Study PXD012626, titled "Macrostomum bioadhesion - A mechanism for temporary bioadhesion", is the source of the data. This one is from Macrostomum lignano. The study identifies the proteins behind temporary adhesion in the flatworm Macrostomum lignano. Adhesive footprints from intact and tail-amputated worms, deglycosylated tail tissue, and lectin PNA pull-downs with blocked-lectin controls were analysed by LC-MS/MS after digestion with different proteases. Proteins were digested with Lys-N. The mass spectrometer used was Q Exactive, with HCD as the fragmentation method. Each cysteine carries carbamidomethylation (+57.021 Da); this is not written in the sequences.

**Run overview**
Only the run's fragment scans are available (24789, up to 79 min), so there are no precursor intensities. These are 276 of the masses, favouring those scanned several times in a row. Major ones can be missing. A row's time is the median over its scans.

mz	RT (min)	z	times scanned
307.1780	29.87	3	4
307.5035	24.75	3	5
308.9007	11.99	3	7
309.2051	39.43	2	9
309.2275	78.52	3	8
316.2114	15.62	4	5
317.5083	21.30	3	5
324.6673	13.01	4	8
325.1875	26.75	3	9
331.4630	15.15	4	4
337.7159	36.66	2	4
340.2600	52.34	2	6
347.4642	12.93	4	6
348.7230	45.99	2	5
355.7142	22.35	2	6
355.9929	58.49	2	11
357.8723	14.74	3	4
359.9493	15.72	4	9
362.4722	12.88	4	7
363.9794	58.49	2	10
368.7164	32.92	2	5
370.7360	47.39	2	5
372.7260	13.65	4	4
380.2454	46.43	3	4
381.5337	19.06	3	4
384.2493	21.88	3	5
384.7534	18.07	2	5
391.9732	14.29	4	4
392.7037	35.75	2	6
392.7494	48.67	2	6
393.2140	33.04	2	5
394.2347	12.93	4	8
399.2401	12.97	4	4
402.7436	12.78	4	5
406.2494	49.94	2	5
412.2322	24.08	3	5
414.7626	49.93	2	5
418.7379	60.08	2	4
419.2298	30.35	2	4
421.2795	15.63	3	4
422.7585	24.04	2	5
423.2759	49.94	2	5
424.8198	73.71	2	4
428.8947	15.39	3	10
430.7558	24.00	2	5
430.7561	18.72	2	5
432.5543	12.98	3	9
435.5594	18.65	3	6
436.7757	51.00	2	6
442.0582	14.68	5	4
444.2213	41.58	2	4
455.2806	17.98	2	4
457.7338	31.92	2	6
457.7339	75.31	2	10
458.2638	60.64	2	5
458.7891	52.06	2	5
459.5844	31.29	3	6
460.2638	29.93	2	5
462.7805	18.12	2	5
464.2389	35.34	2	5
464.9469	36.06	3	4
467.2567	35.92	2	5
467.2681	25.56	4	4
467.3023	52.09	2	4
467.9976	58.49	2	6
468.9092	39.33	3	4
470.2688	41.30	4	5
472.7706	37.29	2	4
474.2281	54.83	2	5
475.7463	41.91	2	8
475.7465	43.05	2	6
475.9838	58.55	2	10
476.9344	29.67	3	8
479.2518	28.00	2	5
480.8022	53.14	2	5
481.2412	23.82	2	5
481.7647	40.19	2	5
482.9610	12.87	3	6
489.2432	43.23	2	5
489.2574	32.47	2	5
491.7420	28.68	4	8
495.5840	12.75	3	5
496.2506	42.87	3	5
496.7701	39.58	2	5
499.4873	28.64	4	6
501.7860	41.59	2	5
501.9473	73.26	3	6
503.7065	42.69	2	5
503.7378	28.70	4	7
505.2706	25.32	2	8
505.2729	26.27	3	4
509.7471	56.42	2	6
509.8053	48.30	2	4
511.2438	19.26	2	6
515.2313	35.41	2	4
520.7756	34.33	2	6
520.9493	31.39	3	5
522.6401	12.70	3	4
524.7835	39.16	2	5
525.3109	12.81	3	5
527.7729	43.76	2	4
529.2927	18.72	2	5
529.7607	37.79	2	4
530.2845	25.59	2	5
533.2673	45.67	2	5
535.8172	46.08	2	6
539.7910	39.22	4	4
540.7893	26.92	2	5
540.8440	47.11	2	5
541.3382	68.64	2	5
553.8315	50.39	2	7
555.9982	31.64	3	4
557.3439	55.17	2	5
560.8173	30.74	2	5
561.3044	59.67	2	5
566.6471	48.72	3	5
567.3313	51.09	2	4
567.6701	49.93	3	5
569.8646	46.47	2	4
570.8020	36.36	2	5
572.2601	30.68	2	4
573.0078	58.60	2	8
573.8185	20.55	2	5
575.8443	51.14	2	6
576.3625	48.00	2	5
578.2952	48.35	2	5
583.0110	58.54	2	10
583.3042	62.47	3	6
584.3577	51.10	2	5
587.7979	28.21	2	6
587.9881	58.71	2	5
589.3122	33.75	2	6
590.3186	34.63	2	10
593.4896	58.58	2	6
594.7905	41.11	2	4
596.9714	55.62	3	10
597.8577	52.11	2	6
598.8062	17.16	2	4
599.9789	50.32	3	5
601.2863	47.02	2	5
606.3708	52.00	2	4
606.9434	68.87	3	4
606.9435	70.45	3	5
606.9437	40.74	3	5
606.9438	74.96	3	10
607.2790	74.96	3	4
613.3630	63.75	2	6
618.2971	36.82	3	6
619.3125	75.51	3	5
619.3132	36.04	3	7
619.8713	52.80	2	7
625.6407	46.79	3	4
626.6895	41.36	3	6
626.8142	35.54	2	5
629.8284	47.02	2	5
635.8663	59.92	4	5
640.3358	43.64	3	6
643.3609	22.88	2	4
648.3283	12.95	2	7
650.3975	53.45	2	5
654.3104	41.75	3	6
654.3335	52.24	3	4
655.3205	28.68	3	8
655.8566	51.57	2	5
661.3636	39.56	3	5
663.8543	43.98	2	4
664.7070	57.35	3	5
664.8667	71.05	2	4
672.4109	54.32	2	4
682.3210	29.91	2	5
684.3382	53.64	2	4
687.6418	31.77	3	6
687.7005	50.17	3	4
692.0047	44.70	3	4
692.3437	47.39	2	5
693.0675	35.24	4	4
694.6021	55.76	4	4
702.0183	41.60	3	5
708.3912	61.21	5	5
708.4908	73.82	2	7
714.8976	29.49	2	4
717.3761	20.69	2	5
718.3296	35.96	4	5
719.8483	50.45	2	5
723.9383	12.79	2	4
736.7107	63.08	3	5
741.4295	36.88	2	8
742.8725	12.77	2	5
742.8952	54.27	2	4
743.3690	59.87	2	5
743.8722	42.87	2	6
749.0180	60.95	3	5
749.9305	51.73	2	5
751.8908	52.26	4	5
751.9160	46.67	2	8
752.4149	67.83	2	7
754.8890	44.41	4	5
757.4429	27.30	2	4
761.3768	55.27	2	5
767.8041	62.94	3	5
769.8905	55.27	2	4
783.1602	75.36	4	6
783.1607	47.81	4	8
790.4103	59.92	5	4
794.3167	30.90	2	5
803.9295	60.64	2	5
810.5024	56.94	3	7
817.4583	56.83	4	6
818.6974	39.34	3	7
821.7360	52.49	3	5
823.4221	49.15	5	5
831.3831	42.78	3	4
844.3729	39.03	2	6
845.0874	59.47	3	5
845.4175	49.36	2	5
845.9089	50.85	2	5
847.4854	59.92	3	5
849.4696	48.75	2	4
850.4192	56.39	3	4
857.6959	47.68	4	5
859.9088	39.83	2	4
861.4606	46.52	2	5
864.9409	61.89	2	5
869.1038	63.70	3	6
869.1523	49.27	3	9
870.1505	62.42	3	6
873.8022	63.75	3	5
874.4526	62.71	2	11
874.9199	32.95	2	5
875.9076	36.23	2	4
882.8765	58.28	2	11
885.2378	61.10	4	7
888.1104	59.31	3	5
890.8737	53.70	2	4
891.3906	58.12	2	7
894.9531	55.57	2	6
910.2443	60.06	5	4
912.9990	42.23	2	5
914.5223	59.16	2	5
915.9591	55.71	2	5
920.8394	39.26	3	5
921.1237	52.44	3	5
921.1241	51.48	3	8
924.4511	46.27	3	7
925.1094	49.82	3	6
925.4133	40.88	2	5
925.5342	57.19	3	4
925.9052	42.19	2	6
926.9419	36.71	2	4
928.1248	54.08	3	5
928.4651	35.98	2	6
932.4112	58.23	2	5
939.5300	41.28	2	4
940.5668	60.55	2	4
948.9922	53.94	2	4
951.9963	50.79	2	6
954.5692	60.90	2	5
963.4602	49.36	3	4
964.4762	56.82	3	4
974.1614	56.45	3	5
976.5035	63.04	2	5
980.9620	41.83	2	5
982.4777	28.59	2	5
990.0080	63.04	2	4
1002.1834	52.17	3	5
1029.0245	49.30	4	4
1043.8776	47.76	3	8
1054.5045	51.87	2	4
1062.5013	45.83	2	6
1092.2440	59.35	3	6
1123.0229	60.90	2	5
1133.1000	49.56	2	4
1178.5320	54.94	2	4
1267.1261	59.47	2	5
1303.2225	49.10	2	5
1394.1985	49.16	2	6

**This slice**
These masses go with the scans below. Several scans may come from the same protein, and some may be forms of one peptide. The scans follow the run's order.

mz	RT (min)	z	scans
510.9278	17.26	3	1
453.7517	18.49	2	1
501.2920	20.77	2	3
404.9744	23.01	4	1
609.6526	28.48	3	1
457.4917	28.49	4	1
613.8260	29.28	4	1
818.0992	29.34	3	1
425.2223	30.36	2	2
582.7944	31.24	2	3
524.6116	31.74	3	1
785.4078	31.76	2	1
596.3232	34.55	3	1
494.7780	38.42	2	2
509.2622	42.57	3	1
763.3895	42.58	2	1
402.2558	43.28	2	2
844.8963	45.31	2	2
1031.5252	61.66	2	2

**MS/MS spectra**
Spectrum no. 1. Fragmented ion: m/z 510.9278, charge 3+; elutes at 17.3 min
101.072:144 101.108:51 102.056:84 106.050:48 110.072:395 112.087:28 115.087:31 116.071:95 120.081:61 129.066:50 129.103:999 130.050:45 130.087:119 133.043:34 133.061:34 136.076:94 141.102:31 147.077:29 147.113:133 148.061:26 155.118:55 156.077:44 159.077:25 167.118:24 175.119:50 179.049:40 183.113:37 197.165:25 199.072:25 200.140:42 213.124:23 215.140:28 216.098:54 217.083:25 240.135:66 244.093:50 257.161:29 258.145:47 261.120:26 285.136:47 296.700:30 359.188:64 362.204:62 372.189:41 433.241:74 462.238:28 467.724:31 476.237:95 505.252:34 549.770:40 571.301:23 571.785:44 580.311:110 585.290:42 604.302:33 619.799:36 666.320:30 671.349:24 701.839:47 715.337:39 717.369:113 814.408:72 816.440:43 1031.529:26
Possible sequences:
#1 KAGDQSQVHFASQK (confidence 0.99)
Assignments:
Imm-Q	101.07
a1	101.11
Imm-H	110.07
Imm-F	120.08
int AG	129.07
y1-H2O	129.10
y1-NH3	130.09
y1	147.11
int AS	159.08
b2-NH3	183.11
b2	200.14
int QS	216.10
b3-NH3	240.14
int DQ	244.09
b3	257.16
y2-NH3	258.15
b6-H2O++	285.14
y6++	359.19
y3	362.20
b4	372.19
y4	433.24
b9-NH3++	467.72
b9++	476.24
parent-NH3+++	505.25
b10++	549.77
y10-NH3++	571.79
y5	580.31
b11++	585.29
b12-H2O++	619.80
y12++	666.32
y13++	701.84
b7	715.34
y6	717.37
b8	814.41
y7	816.44
y9	1031.53

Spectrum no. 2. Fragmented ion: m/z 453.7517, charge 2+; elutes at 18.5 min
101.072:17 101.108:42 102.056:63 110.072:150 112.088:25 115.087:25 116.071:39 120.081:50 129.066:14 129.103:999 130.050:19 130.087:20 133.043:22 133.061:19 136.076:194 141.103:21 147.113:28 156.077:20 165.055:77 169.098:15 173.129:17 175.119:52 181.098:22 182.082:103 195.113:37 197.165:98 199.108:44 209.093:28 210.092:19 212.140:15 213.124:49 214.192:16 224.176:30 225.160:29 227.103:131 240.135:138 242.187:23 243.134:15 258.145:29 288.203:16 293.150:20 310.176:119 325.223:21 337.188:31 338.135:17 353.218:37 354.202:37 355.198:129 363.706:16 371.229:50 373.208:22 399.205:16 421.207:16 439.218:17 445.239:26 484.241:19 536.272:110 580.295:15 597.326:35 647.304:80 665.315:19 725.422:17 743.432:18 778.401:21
Possible sequences:
#1 KIEPEKY (confidence 0.99)
Assignments:
a1	101.11
Imm-E	102.06
Imm-Y	136.08
y1	182.08
a2	214.19
b2-H2O	224.18
b2-NH3	225.16
b2	242.19
y2-NH3	293.15
y2	310.18
int PEK-H2O	337.19
b3-H2O	353.22
b3-NH3	354.20
int PEK	355.20
b3	371.23
y3-H2O	421.21
y3	439.22
parent-NH3++	445.24
int EPEK	484.24
y4	536.27
b5-NH3	580.30
b5	597.33
y5-H2O	647.30
y5	665.32
b6	725.42
y6	778.40

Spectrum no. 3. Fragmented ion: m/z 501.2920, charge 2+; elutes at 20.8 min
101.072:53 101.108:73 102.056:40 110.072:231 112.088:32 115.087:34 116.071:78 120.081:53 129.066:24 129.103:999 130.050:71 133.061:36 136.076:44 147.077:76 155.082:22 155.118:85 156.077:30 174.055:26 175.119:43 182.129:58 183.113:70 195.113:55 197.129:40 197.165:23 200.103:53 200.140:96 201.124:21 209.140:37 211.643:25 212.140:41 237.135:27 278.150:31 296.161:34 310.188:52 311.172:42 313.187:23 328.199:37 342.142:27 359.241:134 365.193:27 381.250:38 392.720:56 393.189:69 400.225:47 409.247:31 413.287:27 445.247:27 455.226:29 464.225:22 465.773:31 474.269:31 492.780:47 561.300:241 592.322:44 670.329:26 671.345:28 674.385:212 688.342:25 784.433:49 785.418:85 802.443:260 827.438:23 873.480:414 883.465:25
Possible sequences:
#1 KAQISDRLA (confidence 0.99)
Assignments:
Imm-Q	101.07
a1	101.11
Imm-R-NH3	112.09
b2-H2O	182.13
b2-NH3	183.11
int AQ	200.10
b2	200.14
int IS	201.12
b4-H2O++	212.14
b3-H2O	310.19
b3-NH3	311.17
int AQI	313.19
b3	328.20
y3	359.24
y7-H2O++	392.72
b7++	400.23
y4	474.27
parent-NH3++	492.78
y5	561.30
y6	674.39
y7-H2O	784.43
y7-NH3	785.42
y7	802.44
y8	873.48

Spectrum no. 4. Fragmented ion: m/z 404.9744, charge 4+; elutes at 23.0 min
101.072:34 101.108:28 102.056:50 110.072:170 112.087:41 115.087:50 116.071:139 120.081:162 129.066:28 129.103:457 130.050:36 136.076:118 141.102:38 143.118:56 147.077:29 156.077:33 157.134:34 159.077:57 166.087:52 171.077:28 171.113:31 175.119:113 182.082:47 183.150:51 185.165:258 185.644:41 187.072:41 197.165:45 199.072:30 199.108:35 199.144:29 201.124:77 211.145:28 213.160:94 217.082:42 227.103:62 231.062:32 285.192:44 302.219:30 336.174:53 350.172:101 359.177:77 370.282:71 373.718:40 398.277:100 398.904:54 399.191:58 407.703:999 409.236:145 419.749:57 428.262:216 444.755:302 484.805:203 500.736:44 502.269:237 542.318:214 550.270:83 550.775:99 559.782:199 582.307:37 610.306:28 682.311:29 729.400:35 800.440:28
Possible sequences:
#1 KVGITDDAANRTRLS (confidence 0.99)
Assignments:
a1	101.11
Imm-R-NH3	112.09
y2-H2O	201.12
b2-NH3	211.15
b3	285.19
a4	370.28
y6++	373.72
b4	398.28
y7++	409.24
y8++	444.76
y9++	502.27
y10-H2O++	550.78
y10++	559.78
y11++	610.31
y6-NH3	729.40
y7-NH3	800.44

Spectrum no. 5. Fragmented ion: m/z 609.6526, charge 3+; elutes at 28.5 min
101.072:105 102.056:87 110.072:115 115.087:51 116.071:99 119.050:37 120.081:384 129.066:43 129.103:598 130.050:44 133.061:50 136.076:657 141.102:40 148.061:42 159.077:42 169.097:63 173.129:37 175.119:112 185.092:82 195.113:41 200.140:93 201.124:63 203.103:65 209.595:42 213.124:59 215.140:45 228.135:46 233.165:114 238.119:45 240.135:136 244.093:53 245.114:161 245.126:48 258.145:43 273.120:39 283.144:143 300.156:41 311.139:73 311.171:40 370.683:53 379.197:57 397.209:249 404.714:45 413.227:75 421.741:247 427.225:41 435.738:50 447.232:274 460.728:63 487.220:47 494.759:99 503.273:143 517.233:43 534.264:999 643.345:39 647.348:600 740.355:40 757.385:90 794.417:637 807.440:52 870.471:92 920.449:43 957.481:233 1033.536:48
Possible sequences:
#1 KEKQENIYFISGQSR (confidence 0.99)
Assignments:
Imm-Q	101.07
Imm-E	102.06
Imm-F	120.08
Imm-Y	136.08
int IS-CO	173.13
y1	175.12
int NI-CO	200.14
int IS	201.12
int NI	228.14
b2-H2O	240.14
int EN	244.09
y2-NH3	245.13
b2	258.15
int SGQ	273.12
int YF-CO	283.14
int YF	311.14
b6-NH3++	370.68
b6++	379.20
b7-NH3++	427.23
b7++	435.74
y4	447.23
y5-NH3	517.23
y5	534.26
b5	643.35
y6	647.35
b6-NH3	740.36
b6	757.39
y7	794.42
b7	870.47
y8	957.48
b8	1033.54

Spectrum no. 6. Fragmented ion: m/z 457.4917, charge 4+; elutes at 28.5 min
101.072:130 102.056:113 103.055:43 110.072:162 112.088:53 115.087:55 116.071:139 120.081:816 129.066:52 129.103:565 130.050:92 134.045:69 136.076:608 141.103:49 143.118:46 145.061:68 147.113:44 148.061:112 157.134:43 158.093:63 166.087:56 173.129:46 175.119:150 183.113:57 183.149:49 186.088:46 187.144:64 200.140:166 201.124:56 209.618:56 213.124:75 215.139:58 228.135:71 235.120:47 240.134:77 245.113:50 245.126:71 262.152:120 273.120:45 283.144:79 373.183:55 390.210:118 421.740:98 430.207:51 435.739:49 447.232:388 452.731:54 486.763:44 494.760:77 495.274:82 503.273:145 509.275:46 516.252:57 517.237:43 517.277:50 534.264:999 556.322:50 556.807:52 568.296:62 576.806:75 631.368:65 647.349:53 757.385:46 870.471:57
The same neutral mass as scan 5, in a different charge state and at about the same time. Recurring here: scan 5's b6, b7, b7++, y1, y4, y5 and y6.
Possible sequences:
#1 KEKQENIYFISGQSR (confidence 0.99)
Assignments:
Imm-Q	101.07
Imm-E	102.06
Imm-R-NH3	112.09
Imm-F	120.08
Imm-Y	136.08
int SG	145.06
y1-NH3	158.09
int IS-CO	173.13
y1	175.12
int IS-H2O	183.11
int GQ	186.09
int NI-CO	200.14
int IS	201.12
int NI	228.14
b2-H2O	240.13
y2-NH3	245.13
y2	262.15
int SGQ	273.12
y3-NH3	373.18
y3	390.21
y4-NH3	430.21
b7++	435.74
y4	447.23
y5-H2O	516.25
y5-NH3	517.24
y5	534.26
y6	647.35
b6	757.39
b7	870.47

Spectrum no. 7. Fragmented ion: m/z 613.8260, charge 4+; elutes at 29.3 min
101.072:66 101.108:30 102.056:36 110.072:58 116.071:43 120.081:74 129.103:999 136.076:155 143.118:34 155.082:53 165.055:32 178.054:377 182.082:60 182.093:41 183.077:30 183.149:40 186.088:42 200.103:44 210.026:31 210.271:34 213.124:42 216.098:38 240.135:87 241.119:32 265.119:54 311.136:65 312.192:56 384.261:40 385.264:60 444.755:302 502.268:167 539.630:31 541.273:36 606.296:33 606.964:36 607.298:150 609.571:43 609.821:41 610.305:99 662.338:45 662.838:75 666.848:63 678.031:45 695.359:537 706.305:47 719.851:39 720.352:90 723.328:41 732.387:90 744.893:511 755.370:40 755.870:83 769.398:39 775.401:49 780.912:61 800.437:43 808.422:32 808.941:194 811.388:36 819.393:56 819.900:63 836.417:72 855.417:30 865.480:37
Relative to scan 4, the neutral mass is about 835.41 Da heavier. Recurring here: that scan's y8++, y9++ and y11++.
Possible sequences:
#1 KEYSTNIKVGITDDAANRTRLS (confidence 0.99)
Assignments:
a1	101.11
Imm-E	102.06
Imm-Y	136.08
int AN	186.09
int TN	216.10
b2-H2O	240.14
b2-NH3	241.12
y8++	444.76
y9++	502.27
y15+++	539.63
parent-NH3++++	609.57
parent-NH3++++ isotope	609.82
y11++	610.31
y12++	666.85
y19+++	678.03
y13++	695.36
b6-NH3	706.31
b6	723.33
y20+++	732.39
y14++	744.89
y21+++	775.40
y7-NH3	800.44
a7	808.42
y15++	808.94
b7-NH3	819.39
b7	836.42
y16++	865.48

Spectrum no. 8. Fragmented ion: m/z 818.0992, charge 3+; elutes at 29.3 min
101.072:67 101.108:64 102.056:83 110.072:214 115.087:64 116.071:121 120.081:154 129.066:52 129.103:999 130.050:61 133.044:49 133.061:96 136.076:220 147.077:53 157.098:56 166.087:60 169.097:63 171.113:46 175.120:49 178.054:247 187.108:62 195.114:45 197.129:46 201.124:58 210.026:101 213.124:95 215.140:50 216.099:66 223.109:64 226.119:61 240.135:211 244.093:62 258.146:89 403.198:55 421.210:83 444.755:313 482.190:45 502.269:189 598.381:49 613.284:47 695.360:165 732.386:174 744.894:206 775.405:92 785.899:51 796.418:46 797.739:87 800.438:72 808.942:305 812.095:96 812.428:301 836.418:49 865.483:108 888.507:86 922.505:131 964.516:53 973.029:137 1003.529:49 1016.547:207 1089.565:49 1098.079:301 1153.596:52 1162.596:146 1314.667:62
Same neutral mass as scan 7, in a different charge state and at about the same time. Shared peaks include scan 7's y8++, y9++, y13++, y14++, y15++, y16++, y20+++ and y21+++.
Possible sequences:
#1 KEYSTNIKVGITDDAANRTRLS (confidence 0.99)
Assignments:
a1	101.11
Imm-E	102.06
int VG-CO	129.10
Imm-Y	136.08
int VG	157.10
int GI	171.11
int IT-H2O	197.13
y2-H2O	201.12
int IT	215.14
int TN	216.10
b2-H2O	240.14
b2	258.15
b3-H2O	403.20
b3	421.21
y8++	444.76
y9++	502.27
y13++	695.36
y20+++	732.39
y14++	744.89
y21+++	775.41
y7-NH3	800.44
y15++	808.94
parent-H2O+++	812.10
parent-NH3+++	812.43
b7	836.42
y16++	865.48
y8	888.51
y17++	922.51
b8	964.52
y18++	973.03
y9	1003.53
y19++	1016.55
y20-NH3++	1089.57
y20++	1098.08
y21-H2O++	1153.60
y21++	1162.60

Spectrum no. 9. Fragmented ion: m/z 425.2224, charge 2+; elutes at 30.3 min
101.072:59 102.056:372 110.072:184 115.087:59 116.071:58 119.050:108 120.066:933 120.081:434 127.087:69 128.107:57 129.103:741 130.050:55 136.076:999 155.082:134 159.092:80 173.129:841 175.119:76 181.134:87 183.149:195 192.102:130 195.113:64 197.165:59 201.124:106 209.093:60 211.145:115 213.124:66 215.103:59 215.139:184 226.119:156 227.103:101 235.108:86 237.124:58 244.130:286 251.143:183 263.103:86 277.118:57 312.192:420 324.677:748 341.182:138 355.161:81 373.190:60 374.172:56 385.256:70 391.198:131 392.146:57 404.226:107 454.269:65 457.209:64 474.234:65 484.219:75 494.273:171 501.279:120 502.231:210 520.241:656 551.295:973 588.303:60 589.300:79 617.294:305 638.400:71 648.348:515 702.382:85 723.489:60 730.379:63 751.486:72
Possible sequences:
#1 KDFEPLT (confidence 0.99)
Assignments:
y1-H2O	102.06
y1	120.07
Imm-F	120.08
y2-H2O	215.14
b2-H2O	226.12
b2-NH3	227.10
b2	244.13
y3-H2O	312.19
b3-H2O	373.19
b3-NH3	374.17
b3	391.20
int DFE	392.15
b4-H2O	502.23
b4	520.24
y5-H2O	588.30
a5	589.30
b5	617.29
a6	702.38
b6	730.38

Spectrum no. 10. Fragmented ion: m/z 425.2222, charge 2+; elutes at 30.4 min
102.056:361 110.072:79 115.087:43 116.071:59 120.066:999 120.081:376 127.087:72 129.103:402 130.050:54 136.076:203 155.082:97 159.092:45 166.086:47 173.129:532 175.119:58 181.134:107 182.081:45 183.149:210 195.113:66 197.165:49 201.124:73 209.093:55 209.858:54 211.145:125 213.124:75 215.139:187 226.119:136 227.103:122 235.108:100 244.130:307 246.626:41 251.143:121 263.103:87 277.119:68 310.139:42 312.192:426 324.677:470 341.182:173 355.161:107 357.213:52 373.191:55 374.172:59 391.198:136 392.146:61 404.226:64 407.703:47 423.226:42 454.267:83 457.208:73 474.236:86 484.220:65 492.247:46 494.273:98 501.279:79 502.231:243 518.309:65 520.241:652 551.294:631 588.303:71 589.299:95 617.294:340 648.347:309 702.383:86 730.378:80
The same precursor as scan 9 and at about the same time. Shared peaks include scan 9's b2, b3, b4, b5, b6 and y1.
Possible sequences:
#1 KDFEPLT (confidence 0.99)
Assignments:
y1-H2O	102.06
y1	120.07
Imm-F	120.08
int PL-CO	183.15
int PL	211.15
y2-H2O	215.14
b2-H2O	226.12
b2-NH3	227.10
int DF-CO	235.11
b2	244.13
int DF	263.10
int FE	277.12
y3-H2O	312.19
b3-H2O	373.19
b3-NH3	374.17
b3	391.20
int DFE	392.15
a4	492.25
b4-H2O	502.23
b4	520.24
y5-H2O	588.30
a5	589.30
b5	617.29
a6	702.38
b6	730.38

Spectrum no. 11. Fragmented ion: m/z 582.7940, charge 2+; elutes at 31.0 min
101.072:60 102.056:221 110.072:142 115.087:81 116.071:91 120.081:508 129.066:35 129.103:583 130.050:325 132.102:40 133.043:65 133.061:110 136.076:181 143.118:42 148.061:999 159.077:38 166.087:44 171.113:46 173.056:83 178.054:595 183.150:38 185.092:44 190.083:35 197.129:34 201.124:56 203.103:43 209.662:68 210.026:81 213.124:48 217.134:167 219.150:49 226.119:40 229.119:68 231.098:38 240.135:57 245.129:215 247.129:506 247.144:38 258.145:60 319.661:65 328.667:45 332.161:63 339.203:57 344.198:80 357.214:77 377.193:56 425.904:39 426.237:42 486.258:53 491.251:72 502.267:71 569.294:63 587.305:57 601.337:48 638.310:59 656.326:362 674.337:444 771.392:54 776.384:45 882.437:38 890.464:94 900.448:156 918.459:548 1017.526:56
Possible sequences:
#1 KEVETSPFVE (confidence 0.99)
Assignments:
Imm-E	102.06
Imm-F	120.08
y1-H2O	130.05
y1	148.06
int SP	185.09
int ET-CO	203.10
int PF-CO	217.13
int FV-CO	219.15
y2-H2O	229.12
int ET	231.10
b2-H2O	240.14
int PF	245.13
y2	247.13
int FV	247.14
b2	258.15
b6-H2O++	328.67
int SPF	332.16
b3-H2O	339.20
int PFV	344.20
b3	357.21
b7-H2O++	377.19
b4	486.26
y4	491.25
b5-H2O	569.29
b5	587.31
b6-H2O	656.33
b6	674.34
b7	771.39
a8	890.46
b8-H2O	900.45
b8	918.46
b9	1017.53

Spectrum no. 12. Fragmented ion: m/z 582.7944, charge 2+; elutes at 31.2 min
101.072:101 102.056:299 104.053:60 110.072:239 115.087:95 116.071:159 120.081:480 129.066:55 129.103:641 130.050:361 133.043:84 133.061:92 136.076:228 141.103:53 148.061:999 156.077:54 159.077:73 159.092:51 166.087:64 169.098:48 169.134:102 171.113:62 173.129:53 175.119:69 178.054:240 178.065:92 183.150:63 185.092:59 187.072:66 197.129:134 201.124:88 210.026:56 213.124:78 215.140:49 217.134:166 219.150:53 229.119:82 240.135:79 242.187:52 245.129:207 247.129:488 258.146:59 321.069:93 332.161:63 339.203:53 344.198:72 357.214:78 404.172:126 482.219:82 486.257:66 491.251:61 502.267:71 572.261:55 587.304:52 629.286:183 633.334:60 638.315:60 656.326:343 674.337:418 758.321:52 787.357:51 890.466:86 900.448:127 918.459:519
The same precursor as scan 11 and at about the same time. Shared peaks include scan 11's b3, b4, b5, b6, b8, y1, y2 and y4.
Possible sequences:
#1 KEVETSPFVE (confidence 0.99)
Assignments:
Imm-E	102.06
Imm-F	120.08
y1-H2O	130.05
y1	148.06
int SP	185.09
int PF-CO	217.13
y2-H2O	229.12
b2-H2O	240.14
int PF	245.13
y2	247.13
b2	258.15
int SPF	332.16
b3-H2O	339.20
int PFV	344.20
b3	357.21
b4	486.26
y4	491.25
b5	587.30
b6-H2O	656.33
b6	674.34
a8	890.47
b8-H2O	900.45
b8	918.46

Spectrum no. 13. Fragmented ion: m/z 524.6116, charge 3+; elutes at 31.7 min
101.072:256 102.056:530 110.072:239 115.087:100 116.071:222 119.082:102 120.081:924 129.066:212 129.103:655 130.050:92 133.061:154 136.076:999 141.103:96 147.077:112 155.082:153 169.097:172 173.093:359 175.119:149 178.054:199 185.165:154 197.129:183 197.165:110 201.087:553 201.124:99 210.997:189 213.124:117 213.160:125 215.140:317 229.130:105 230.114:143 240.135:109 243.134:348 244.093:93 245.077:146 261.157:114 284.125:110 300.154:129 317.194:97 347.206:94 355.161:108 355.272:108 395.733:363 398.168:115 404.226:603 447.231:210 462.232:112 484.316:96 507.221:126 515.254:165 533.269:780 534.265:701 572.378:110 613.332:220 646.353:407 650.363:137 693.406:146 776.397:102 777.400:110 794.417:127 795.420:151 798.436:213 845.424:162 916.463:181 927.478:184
Possible sequences:
#1 KQENIYFISGQSR picked at isotope +2 (confidence 0.95)
Assignments:
Imm-Q	101.07
Imm-E	102.06
Imm-F	120.08
Imm-Y	136.08
y1	175.12
b2-NH3	240.14
y4	447.23
b7++	462.23
y5	534.27
b5	613.33
b6	776.40
b6 isotope	777.40
y7	794.42
y7 isotope	795.42

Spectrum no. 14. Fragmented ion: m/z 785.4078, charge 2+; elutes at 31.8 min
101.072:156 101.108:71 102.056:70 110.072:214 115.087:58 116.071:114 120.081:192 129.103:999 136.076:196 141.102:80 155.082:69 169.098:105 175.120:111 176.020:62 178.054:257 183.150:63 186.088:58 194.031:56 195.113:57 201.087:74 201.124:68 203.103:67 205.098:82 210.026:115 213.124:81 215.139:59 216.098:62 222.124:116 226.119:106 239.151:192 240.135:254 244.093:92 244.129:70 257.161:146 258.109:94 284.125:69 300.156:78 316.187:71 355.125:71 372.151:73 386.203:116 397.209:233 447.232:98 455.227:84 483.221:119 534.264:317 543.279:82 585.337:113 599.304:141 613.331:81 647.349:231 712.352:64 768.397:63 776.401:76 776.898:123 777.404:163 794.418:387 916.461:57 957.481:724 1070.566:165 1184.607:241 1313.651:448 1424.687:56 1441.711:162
Compared with scan 5, the neutral mass is about 257.13 Da lighter. Shared peaks include that scan's y1, y4, y5, y6, y7 and y8. Moved by the same mass: that scan's b5 to 386.20 (b3 here), b7 to 613.33 (b5 here), b8 to 776.40 (b6 here).
Possible sequences:
#1 KQENIYFISGQSR (confidence 0.99)
Assignments:
Imm-Q	101.07
a1	101.11
Imm-E	102.06
Imm-F	120.08
Imm-Y	136.08
y1	175.12
int GQ	186.09
int IS	201.12
int QS	216.10
b2-H2O	239.15
b2-NH3	240.14
int EN	244.09
b2	257.16
int QE	258.11
int QEN	372.15
b3	386.20
y4	447.23
b4-NH3	483.22
y5	534.26
a5	585.34
b5	613.33
y6	647.35
y12-H2O++	712.35
b6	776.40
parent-NH3++	776.90
parent-NH3++ isotope	777.40
y7	794.42
y8	957.48
y9	1070.57
y10	1184.61
y11	1313.65
y12-NH3	1424.69
y12	1441.71

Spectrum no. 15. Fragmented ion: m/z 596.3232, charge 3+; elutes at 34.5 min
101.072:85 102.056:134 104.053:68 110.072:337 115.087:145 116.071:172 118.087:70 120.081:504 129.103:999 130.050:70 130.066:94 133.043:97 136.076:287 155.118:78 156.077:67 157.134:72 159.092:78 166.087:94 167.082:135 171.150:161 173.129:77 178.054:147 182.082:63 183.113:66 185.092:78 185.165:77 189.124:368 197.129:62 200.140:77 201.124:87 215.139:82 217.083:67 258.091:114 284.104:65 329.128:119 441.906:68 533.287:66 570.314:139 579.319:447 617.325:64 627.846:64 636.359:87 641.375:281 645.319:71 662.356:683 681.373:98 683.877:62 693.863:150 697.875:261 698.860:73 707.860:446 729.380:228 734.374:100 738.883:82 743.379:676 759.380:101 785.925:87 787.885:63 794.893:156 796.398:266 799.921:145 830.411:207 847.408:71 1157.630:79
Possible sequences:
#1 KAQISDRLASSPCALVA (confidence 0.90)
Assignments:
Imm-Q	101.07
Imm-C(cam)	133.04
b2-NH3	183.11
y2	189.12
b2	200.14
int PCA	329.13
b11-H2O++	570.31
b11++	579.32
b12++	627.85
b13-H2O++	698.86
b13++	707.86
b14-H2O++	734.37
b14++	743.38
b15++	799.92
b11	1157.63

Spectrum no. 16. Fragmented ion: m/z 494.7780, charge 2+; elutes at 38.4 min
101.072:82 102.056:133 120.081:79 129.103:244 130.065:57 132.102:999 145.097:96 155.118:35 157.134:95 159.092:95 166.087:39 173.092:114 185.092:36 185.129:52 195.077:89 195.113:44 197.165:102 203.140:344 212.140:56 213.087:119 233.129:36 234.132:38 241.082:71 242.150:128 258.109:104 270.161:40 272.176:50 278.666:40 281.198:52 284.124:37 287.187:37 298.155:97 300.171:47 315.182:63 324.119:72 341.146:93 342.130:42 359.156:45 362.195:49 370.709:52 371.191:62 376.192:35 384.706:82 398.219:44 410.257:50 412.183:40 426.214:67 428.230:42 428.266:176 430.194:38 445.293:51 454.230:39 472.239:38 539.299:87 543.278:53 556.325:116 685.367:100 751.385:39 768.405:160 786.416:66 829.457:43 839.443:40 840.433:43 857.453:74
Possible sequences:
#1 KWLQETAL (confidence 0.99)
Assignments:
Imm-Q	101.07
Imm-E	102.06
y1	132.10
int TA-CO	145.10
Imm-W	159.09
int TA	173.09
y2-H2O	185.13
y2	203.14
int LQ	242.15
int QE	258.11
int WL-CO	272.18
b4++	278.67
a2	287.19
b2-NH3	298.16
int WL	300.17
b2	315.18
int QET-H2O	341.15
int QET	359.16
int LQE	371.19
b6-H2O++	384.71
b3-H2O	410.26
int WLQ	428.23
b3	428.27
int QETA	430.19
int LQET	472.24
b4-NH3	539.30
y5-H2O	543.28
b4	556.33
b5	685.37
b6-H2O	768.41
b6	786.42
a7	829.46
b7-H2O	839.44
b7-NH3	840.43
b7	857.45

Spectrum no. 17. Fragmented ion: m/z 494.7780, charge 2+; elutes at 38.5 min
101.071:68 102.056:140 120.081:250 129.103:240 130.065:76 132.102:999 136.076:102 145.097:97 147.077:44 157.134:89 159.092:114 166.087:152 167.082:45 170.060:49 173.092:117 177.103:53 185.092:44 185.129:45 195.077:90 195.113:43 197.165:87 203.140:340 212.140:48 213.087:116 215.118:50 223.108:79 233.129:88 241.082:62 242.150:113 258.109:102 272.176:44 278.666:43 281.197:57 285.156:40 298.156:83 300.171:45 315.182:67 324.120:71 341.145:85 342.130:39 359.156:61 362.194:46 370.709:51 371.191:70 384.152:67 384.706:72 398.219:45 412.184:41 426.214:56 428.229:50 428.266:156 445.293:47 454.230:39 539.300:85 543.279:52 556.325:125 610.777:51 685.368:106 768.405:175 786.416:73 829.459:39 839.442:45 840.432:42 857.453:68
Same precursor as scan 16 and at about the same time. Recurring here: scan 16's b3, b4, b4++, b5, b6, b7, y1 and y2.
Possible sequences:
#1 KWLQETAL (confidence 0.99)
Assignments:
Imm-Q	101.07
Imm-E	102.06
y1	132.10
int TA-CO	145.10
Imm-W	159.09
int TA	173.09
y2-H2O	185.13
y2	203.14
int LQ	242.15
int QE	258.11
int WL-CO	272.18
b4++	278.67
b2-NH3	298.16
int WL	300.17
b2	315.18
int QET-H2O	341.15
int QET	359.16
int LQE	371.19
b6-H2O++	384.71
int WLQ	428.23
b3	428.27
b4-NH3	539.30
y5-H2O	543.28
b4	556.33
b5	685.37
b6-H2O	768.41
b6	786.42
a7	829.46
b7-H2O	839.44
b7-NH3	840.43
b7	857.45

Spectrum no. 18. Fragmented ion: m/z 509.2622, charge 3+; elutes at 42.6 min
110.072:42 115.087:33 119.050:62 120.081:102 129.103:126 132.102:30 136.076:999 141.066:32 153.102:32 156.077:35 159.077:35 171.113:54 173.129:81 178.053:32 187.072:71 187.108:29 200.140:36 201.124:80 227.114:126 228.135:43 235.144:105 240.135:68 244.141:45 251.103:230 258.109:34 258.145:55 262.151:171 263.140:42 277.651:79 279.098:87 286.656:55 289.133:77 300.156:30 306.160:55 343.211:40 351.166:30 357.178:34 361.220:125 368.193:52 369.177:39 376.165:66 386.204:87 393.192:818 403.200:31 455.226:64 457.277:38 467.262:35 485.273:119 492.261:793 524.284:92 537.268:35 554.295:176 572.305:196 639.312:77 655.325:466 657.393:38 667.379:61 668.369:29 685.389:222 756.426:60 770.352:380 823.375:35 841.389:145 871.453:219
Possible sequences:
#1 KEQVSLADYVSRM (confidence 0.99)
Assignments:
Imm-Y	136.08
int AD-CO	159.08
int SL-CO	173.13
int AD	187.07
int VS	187.11
int QV-CO	200.14
int SL	201.12
int QV	228.14
int YV-CO	235.14
b2-H2O	240.14
int SR	244.14
int DY-CO	251.10
int EQ	258.11
b2	258.15
int YV	263.14
b5-H2O++	277.65
int DY	279.10
b5++	286.66
y2-NH3	289.13
int LAD	300.16
y2	306.16
int VSR	343.21
int EQV	357.18
b3-H2O	368.19
b3-NH3	369.18
y3-NH3	376.17
b3	386.20
y3	393.19
a4	457.28
b4-H2O	467.26
b4	485.27
y4	492.26
b5-H2O	554.30
b5	572.31
y5	655.33
a6	657.39
b6-H2O	667.38
b6-NH3	668.37
b6	685.39
b7	756.43
y6	770.35
y7-H2O	823.38
y7	841.39
b8	871.45

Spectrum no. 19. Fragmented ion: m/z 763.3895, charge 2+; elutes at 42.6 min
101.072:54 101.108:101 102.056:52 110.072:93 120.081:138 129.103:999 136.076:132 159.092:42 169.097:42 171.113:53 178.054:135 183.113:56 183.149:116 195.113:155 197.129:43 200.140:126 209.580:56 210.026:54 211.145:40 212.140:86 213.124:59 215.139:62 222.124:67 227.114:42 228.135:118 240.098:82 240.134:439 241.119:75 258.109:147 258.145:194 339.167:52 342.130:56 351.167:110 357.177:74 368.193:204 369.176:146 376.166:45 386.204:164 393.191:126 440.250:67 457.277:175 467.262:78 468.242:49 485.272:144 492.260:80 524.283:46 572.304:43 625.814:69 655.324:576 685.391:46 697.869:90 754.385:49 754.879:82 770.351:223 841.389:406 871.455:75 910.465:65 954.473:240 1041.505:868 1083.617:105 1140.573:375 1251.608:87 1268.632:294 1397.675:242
The same neutral mass as scan 18, at another charge and at about the same time. Shared peaks include that scan's b5, b6, b8, y3, y4, y5, y6 and y7.
Possible sequences:
#1 KEQVSLADYVSRM (confidence 0.99)
Assignments:
Imm-Q	101.07
a1	101.11
Imm-E	102.06
Imm-Y	136.08
int QV-CO	200.14
int QV	228.14
int EQ-H2O	240.10
b2-H2O	240.13
b2-NH3	241.12
int EQ	258.11
b2	258.15
int EQV-H2O	339.17
int EQV	357.18
b3-H2O	368.19
b3-NH3	369.18
y3-NH3	376.17
b3	386.20
y3	393.19
a4	457.28
b4-H2O	467.26
b4-NH3	468.24
b4	485.27
y4	492.26
b5	572.30
y11-H2O++	625.81
y5	655.32
b6	685.39
parent-H2O++	754.39
parent-NH3++	754.88
y6	770.35
y7	841.39
b8	871.46
y8	954.47
y9	1041.51
y10	1140.57
y11-NH3	1251.61
y11	1268.63
y12	1397.68

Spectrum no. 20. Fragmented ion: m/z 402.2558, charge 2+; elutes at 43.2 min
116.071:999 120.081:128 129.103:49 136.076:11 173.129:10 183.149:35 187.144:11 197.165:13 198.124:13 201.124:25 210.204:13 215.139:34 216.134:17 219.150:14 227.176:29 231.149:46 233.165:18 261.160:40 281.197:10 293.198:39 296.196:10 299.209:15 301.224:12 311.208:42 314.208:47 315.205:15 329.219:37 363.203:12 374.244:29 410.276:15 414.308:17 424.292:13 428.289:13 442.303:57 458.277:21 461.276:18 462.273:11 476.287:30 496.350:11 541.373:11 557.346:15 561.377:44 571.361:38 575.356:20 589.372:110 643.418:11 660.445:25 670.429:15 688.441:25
Possible sequences:
#1 KSILFVP (confidence 0.80)
Assignments:
y1	116.07
Imm-F	120.08
int SI-CO	173.13
b2-H2O	198.12
int SI	201.12
y2	215.14
b2	216.13
int IL	227.18
int LF-CO	233.17
int LF	261.16
int SIL-H2O	296.20
a3	301.22
b3-H2O	311.21
int SIL	314.21
b3	329.22
int ILF	374.24
a4	414.31
b4-H2O	424.29
b4	442.30
int SILF	461.28
a5	561.38
b5-H2O	571.36
b5	589.37
a6	660.45
b6-H2O	670.43
b6	688.44

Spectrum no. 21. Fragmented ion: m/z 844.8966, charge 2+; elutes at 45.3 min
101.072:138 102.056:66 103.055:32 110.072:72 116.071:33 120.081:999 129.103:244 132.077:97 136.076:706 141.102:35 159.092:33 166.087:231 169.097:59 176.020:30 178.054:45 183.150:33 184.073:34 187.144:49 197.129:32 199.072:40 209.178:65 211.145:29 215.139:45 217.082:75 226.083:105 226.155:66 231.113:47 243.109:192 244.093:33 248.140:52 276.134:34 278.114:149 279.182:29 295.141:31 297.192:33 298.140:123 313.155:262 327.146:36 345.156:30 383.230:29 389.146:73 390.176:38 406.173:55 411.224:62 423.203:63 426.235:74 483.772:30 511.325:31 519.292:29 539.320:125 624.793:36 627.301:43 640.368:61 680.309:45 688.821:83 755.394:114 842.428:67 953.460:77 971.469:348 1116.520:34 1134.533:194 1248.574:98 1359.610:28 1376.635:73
Possible sequences:
#1 KPAEITDSEYNQFF (confidence 0.99)
Assignments:
Imm-Q	101.07
Imm-E	102.06
Imm-F	120.08
Imm-Y	136.08
int PA-CO	141.10
y1	166.09
int PA	169.10
int IT-CO	187.14
int IT-H2O	197.13
int TD-H2O	199.07
int IT	215.14
int TD	217.08
b2	226.16
int NQ	243.11
int QF-CO	248.14
int QF	276.13
int YN	278.11
b3-H2O	279.18
b3	297.19
int PAE	298.14
y2	313.16
int NQF	390.18
int YNQ	406.17
int PAEI	411.22
y3-H2O	423.20
b4	426.24
a5	511.33
b5	539.32
b11++	624.79
int PAEITD	627.30
b6	640.37
b12-NH3++	680.31
b12++	688.82
b7	755.39
b8	842.43
b9-H2O	953.46
b9	971.47
b10-H2O	1116.52
b10	1134.53
b11	1248.57
b12-NH3	1359.61
b12	1376.64

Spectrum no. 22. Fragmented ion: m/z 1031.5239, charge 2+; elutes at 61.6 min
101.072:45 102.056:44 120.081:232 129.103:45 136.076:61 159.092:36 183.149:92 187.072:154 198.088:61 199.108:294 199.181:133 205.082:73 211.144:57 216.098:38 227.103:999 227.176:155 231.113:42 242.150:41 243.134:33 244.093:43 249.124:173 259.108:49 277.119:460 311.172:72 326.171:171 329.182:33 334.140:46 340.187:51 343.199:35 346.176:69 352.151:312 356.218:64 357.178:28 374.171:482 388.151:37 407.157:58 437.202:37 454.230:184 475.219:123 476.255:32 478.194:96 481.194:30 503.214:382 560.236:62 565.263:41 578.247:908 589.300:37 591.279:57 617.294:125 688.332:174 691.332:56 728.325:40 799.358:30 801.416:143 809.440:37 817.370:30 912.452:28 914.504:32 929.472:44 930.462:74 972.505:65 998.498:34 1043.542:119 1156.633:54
Possible sequences:
#1 LLEPIDQYAIQSLPEFEG (confidence 0.99)
Assignments:
Imm-Q	101.07
Imm-E	102.06
Imm-F	120.08
Imm-Y	136.08
y2-H2O	187.07
a2	199.18
y2	205.08
b2	227.18
int IQS-H2O	311.17
int PID	326.17
int IQS	329.18
y3-H2O	334.14
int LEP	340.19
y3	352.15
b3	356.22
int IDQ	357.18
int PEF	374.17
int DQY	407.16
int PIDQ	454.23
int DQYA	478.19
y4	481.19
int PEFE	503.21
y5-H2O	560.24
y5	578.25
int PIDQY	617.29
int PIDQYA	688.33
y6	691.33
b7	809.44
b8	972.51
b9	1043.54
b10	1156.63

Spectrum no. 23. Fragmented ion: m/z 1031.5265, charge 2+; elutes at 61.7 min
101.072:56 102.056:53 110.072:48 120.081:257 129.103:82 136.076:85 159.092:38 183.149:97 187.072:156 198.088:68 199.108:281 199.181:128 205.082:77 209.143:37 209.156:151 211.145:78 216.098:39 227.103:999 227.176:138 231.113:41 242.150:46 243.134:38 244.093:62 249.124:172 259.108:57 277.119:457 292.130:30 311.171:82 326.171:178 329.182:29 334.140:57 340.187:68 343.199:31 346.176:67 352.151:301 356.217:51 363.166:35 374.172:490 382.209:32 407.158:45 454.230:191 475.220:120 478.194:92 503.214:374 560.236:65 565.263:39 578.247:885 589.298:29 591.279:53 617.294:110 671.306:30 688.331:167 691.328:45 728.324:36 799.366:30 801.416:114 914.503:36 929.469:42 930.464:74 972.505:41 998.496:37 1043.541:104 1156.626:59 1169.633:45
The same precursor as scan 22 and at about the same time. The peaks in common include that scan's b3, b8, b9, b10, y2, y3, y5 and y6.
Possible sequences:
#1 LLEPIDQYAIQSLPEFEG (confidence 0.99)
Assignments:
Imm-Q	101.07
Imm-E	102.06
Imm-F	120.08
Imm-Y	136.08
y2-H2O	187.07
a2	199.18
y2	205.08
b2	227.18
int IQS-H2O	311.17
int PID	326.17
int IQS	329.18
y3-H2O	334.14
int LEP	340.19
y3	352.15
b3	356.22
int QYA	363.17
int PEF	374.17
int DQY	407.16
int PIDQ	454.23
int DQYA	478.19
int PEFE	503.21
y5-H2O	560.24
y5	578.25
int PIDQY	617.29
int PIDQYA	688.33
y6	691.33
b8	972.51
b9	1043.54
b10	1156.63

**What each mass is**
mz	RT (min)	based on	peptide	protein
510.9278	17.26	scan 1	KAGDQSQVHFASQK	Histidine kinase/HSP90-like ATPase domain-containing protein (A0A267DA48)
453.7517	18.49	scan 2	KIEPEKY	Histidine kinase/HSP90-like ATPase domain-containing protein (A0A267DA48)
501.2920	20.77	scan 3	KAQISDRLA	Histidine kinase/HSP90-like ATPase domain-containing protein (A0A267DA48)
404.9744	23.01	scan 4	KVGITDDAANRTRLS	Histidine kinase/HSP90-like ATPase domain-containing protein (A0A267DA48)
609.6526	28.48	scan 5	KEKQENIYFISGQSR	Histidine kinase/HSP90-like ATPase domain-containing protein (A0A267DA48)
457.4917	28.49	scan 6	KEKQENIYFISGQSR	Histidine kinase/HSP90-like ATPase domain-containing protein (A0A267DA48)
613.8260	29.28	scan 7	KEYSTNIKVGITDDAANRTRLS	Histidine kinase/HSP90-like ATPase domain-containing protein (A0A267DA48)
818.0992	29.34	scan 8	KEYSTNIKVGITDDAANRTRLS	Histidine kinase/HSP90-like ATPase domain-containing protein (A0A267DA48)
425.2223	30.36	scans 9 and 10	KDFEPLT	Histidine kinase/HSP90-like ATPase domain-containing protein (A0A267DA48)
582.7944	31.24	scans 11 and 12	KEVETSPFVE	Histidine kinase/HSP90-like ATPase domain-containing protein (A0A267DA48)
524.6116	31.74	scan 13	KQENIYFISGQSR picked at isotope +2	Histidine kinase/HSP90-like ATPase domain-containing protein (A0A267DA48)
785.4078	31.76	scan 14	KQENIYFISGQSR	Histidine kinase/HSP90-like ATPase domain-containing protein (A0A267DA48)
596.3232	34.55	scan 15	KAQISDRLASSPCALVA	Histidine kinase/HSP90-like ATPase domain-containing protein (A0A267DA48)
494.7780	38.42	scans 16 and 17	KWLQETAL	Histidine kinase/HSP90-like ATPase domain-containing protein (A0A267DA48)
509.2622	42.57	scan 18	KEQVSLADYVSRM	Histidine kinase/HSP90-like ATPase domain-containing protein (A0A267DA48)
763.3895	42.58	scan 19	KEQVSLADYVSRM	Histidine kinase/HSP90-like ATPase domain-containing protein (A0A267DA48)
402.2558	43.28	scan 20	KSILFVP (uncertain)	Histidine kinase/HSP90-like ATPase domain-containing protein (A0A267DA48), if the peptide is right
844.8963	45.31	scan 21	KPAEITDSEYNQFF	Histidine kinase/HSP90-like ATPase domain-containing protein (A0A267DA48)
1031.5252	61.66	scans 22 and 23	LLEPIDQYAIQSLPEFEG	Histidine kinase/HSP90-like ATPase domain-containing protein (A0A267DA48)

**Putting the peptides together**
- Scans 1, 2, 3, 4, 5, 6, 7, 8, 9, 10, 11, 12, 13, 14, 15, 16, 17, 18, 19, 21, 22 and 23: 14 peptides of Histidine kinase/HSP90-like ATPase domain-containing protein (BOX15_Mlig026879g3, A0A267DA48). These scans cover residues 347-360, 474-480, 485-506, 518-555, 567-584, 613-627, 633-649 and 669-682 of its 786 residues. Scan 20 may belong here too.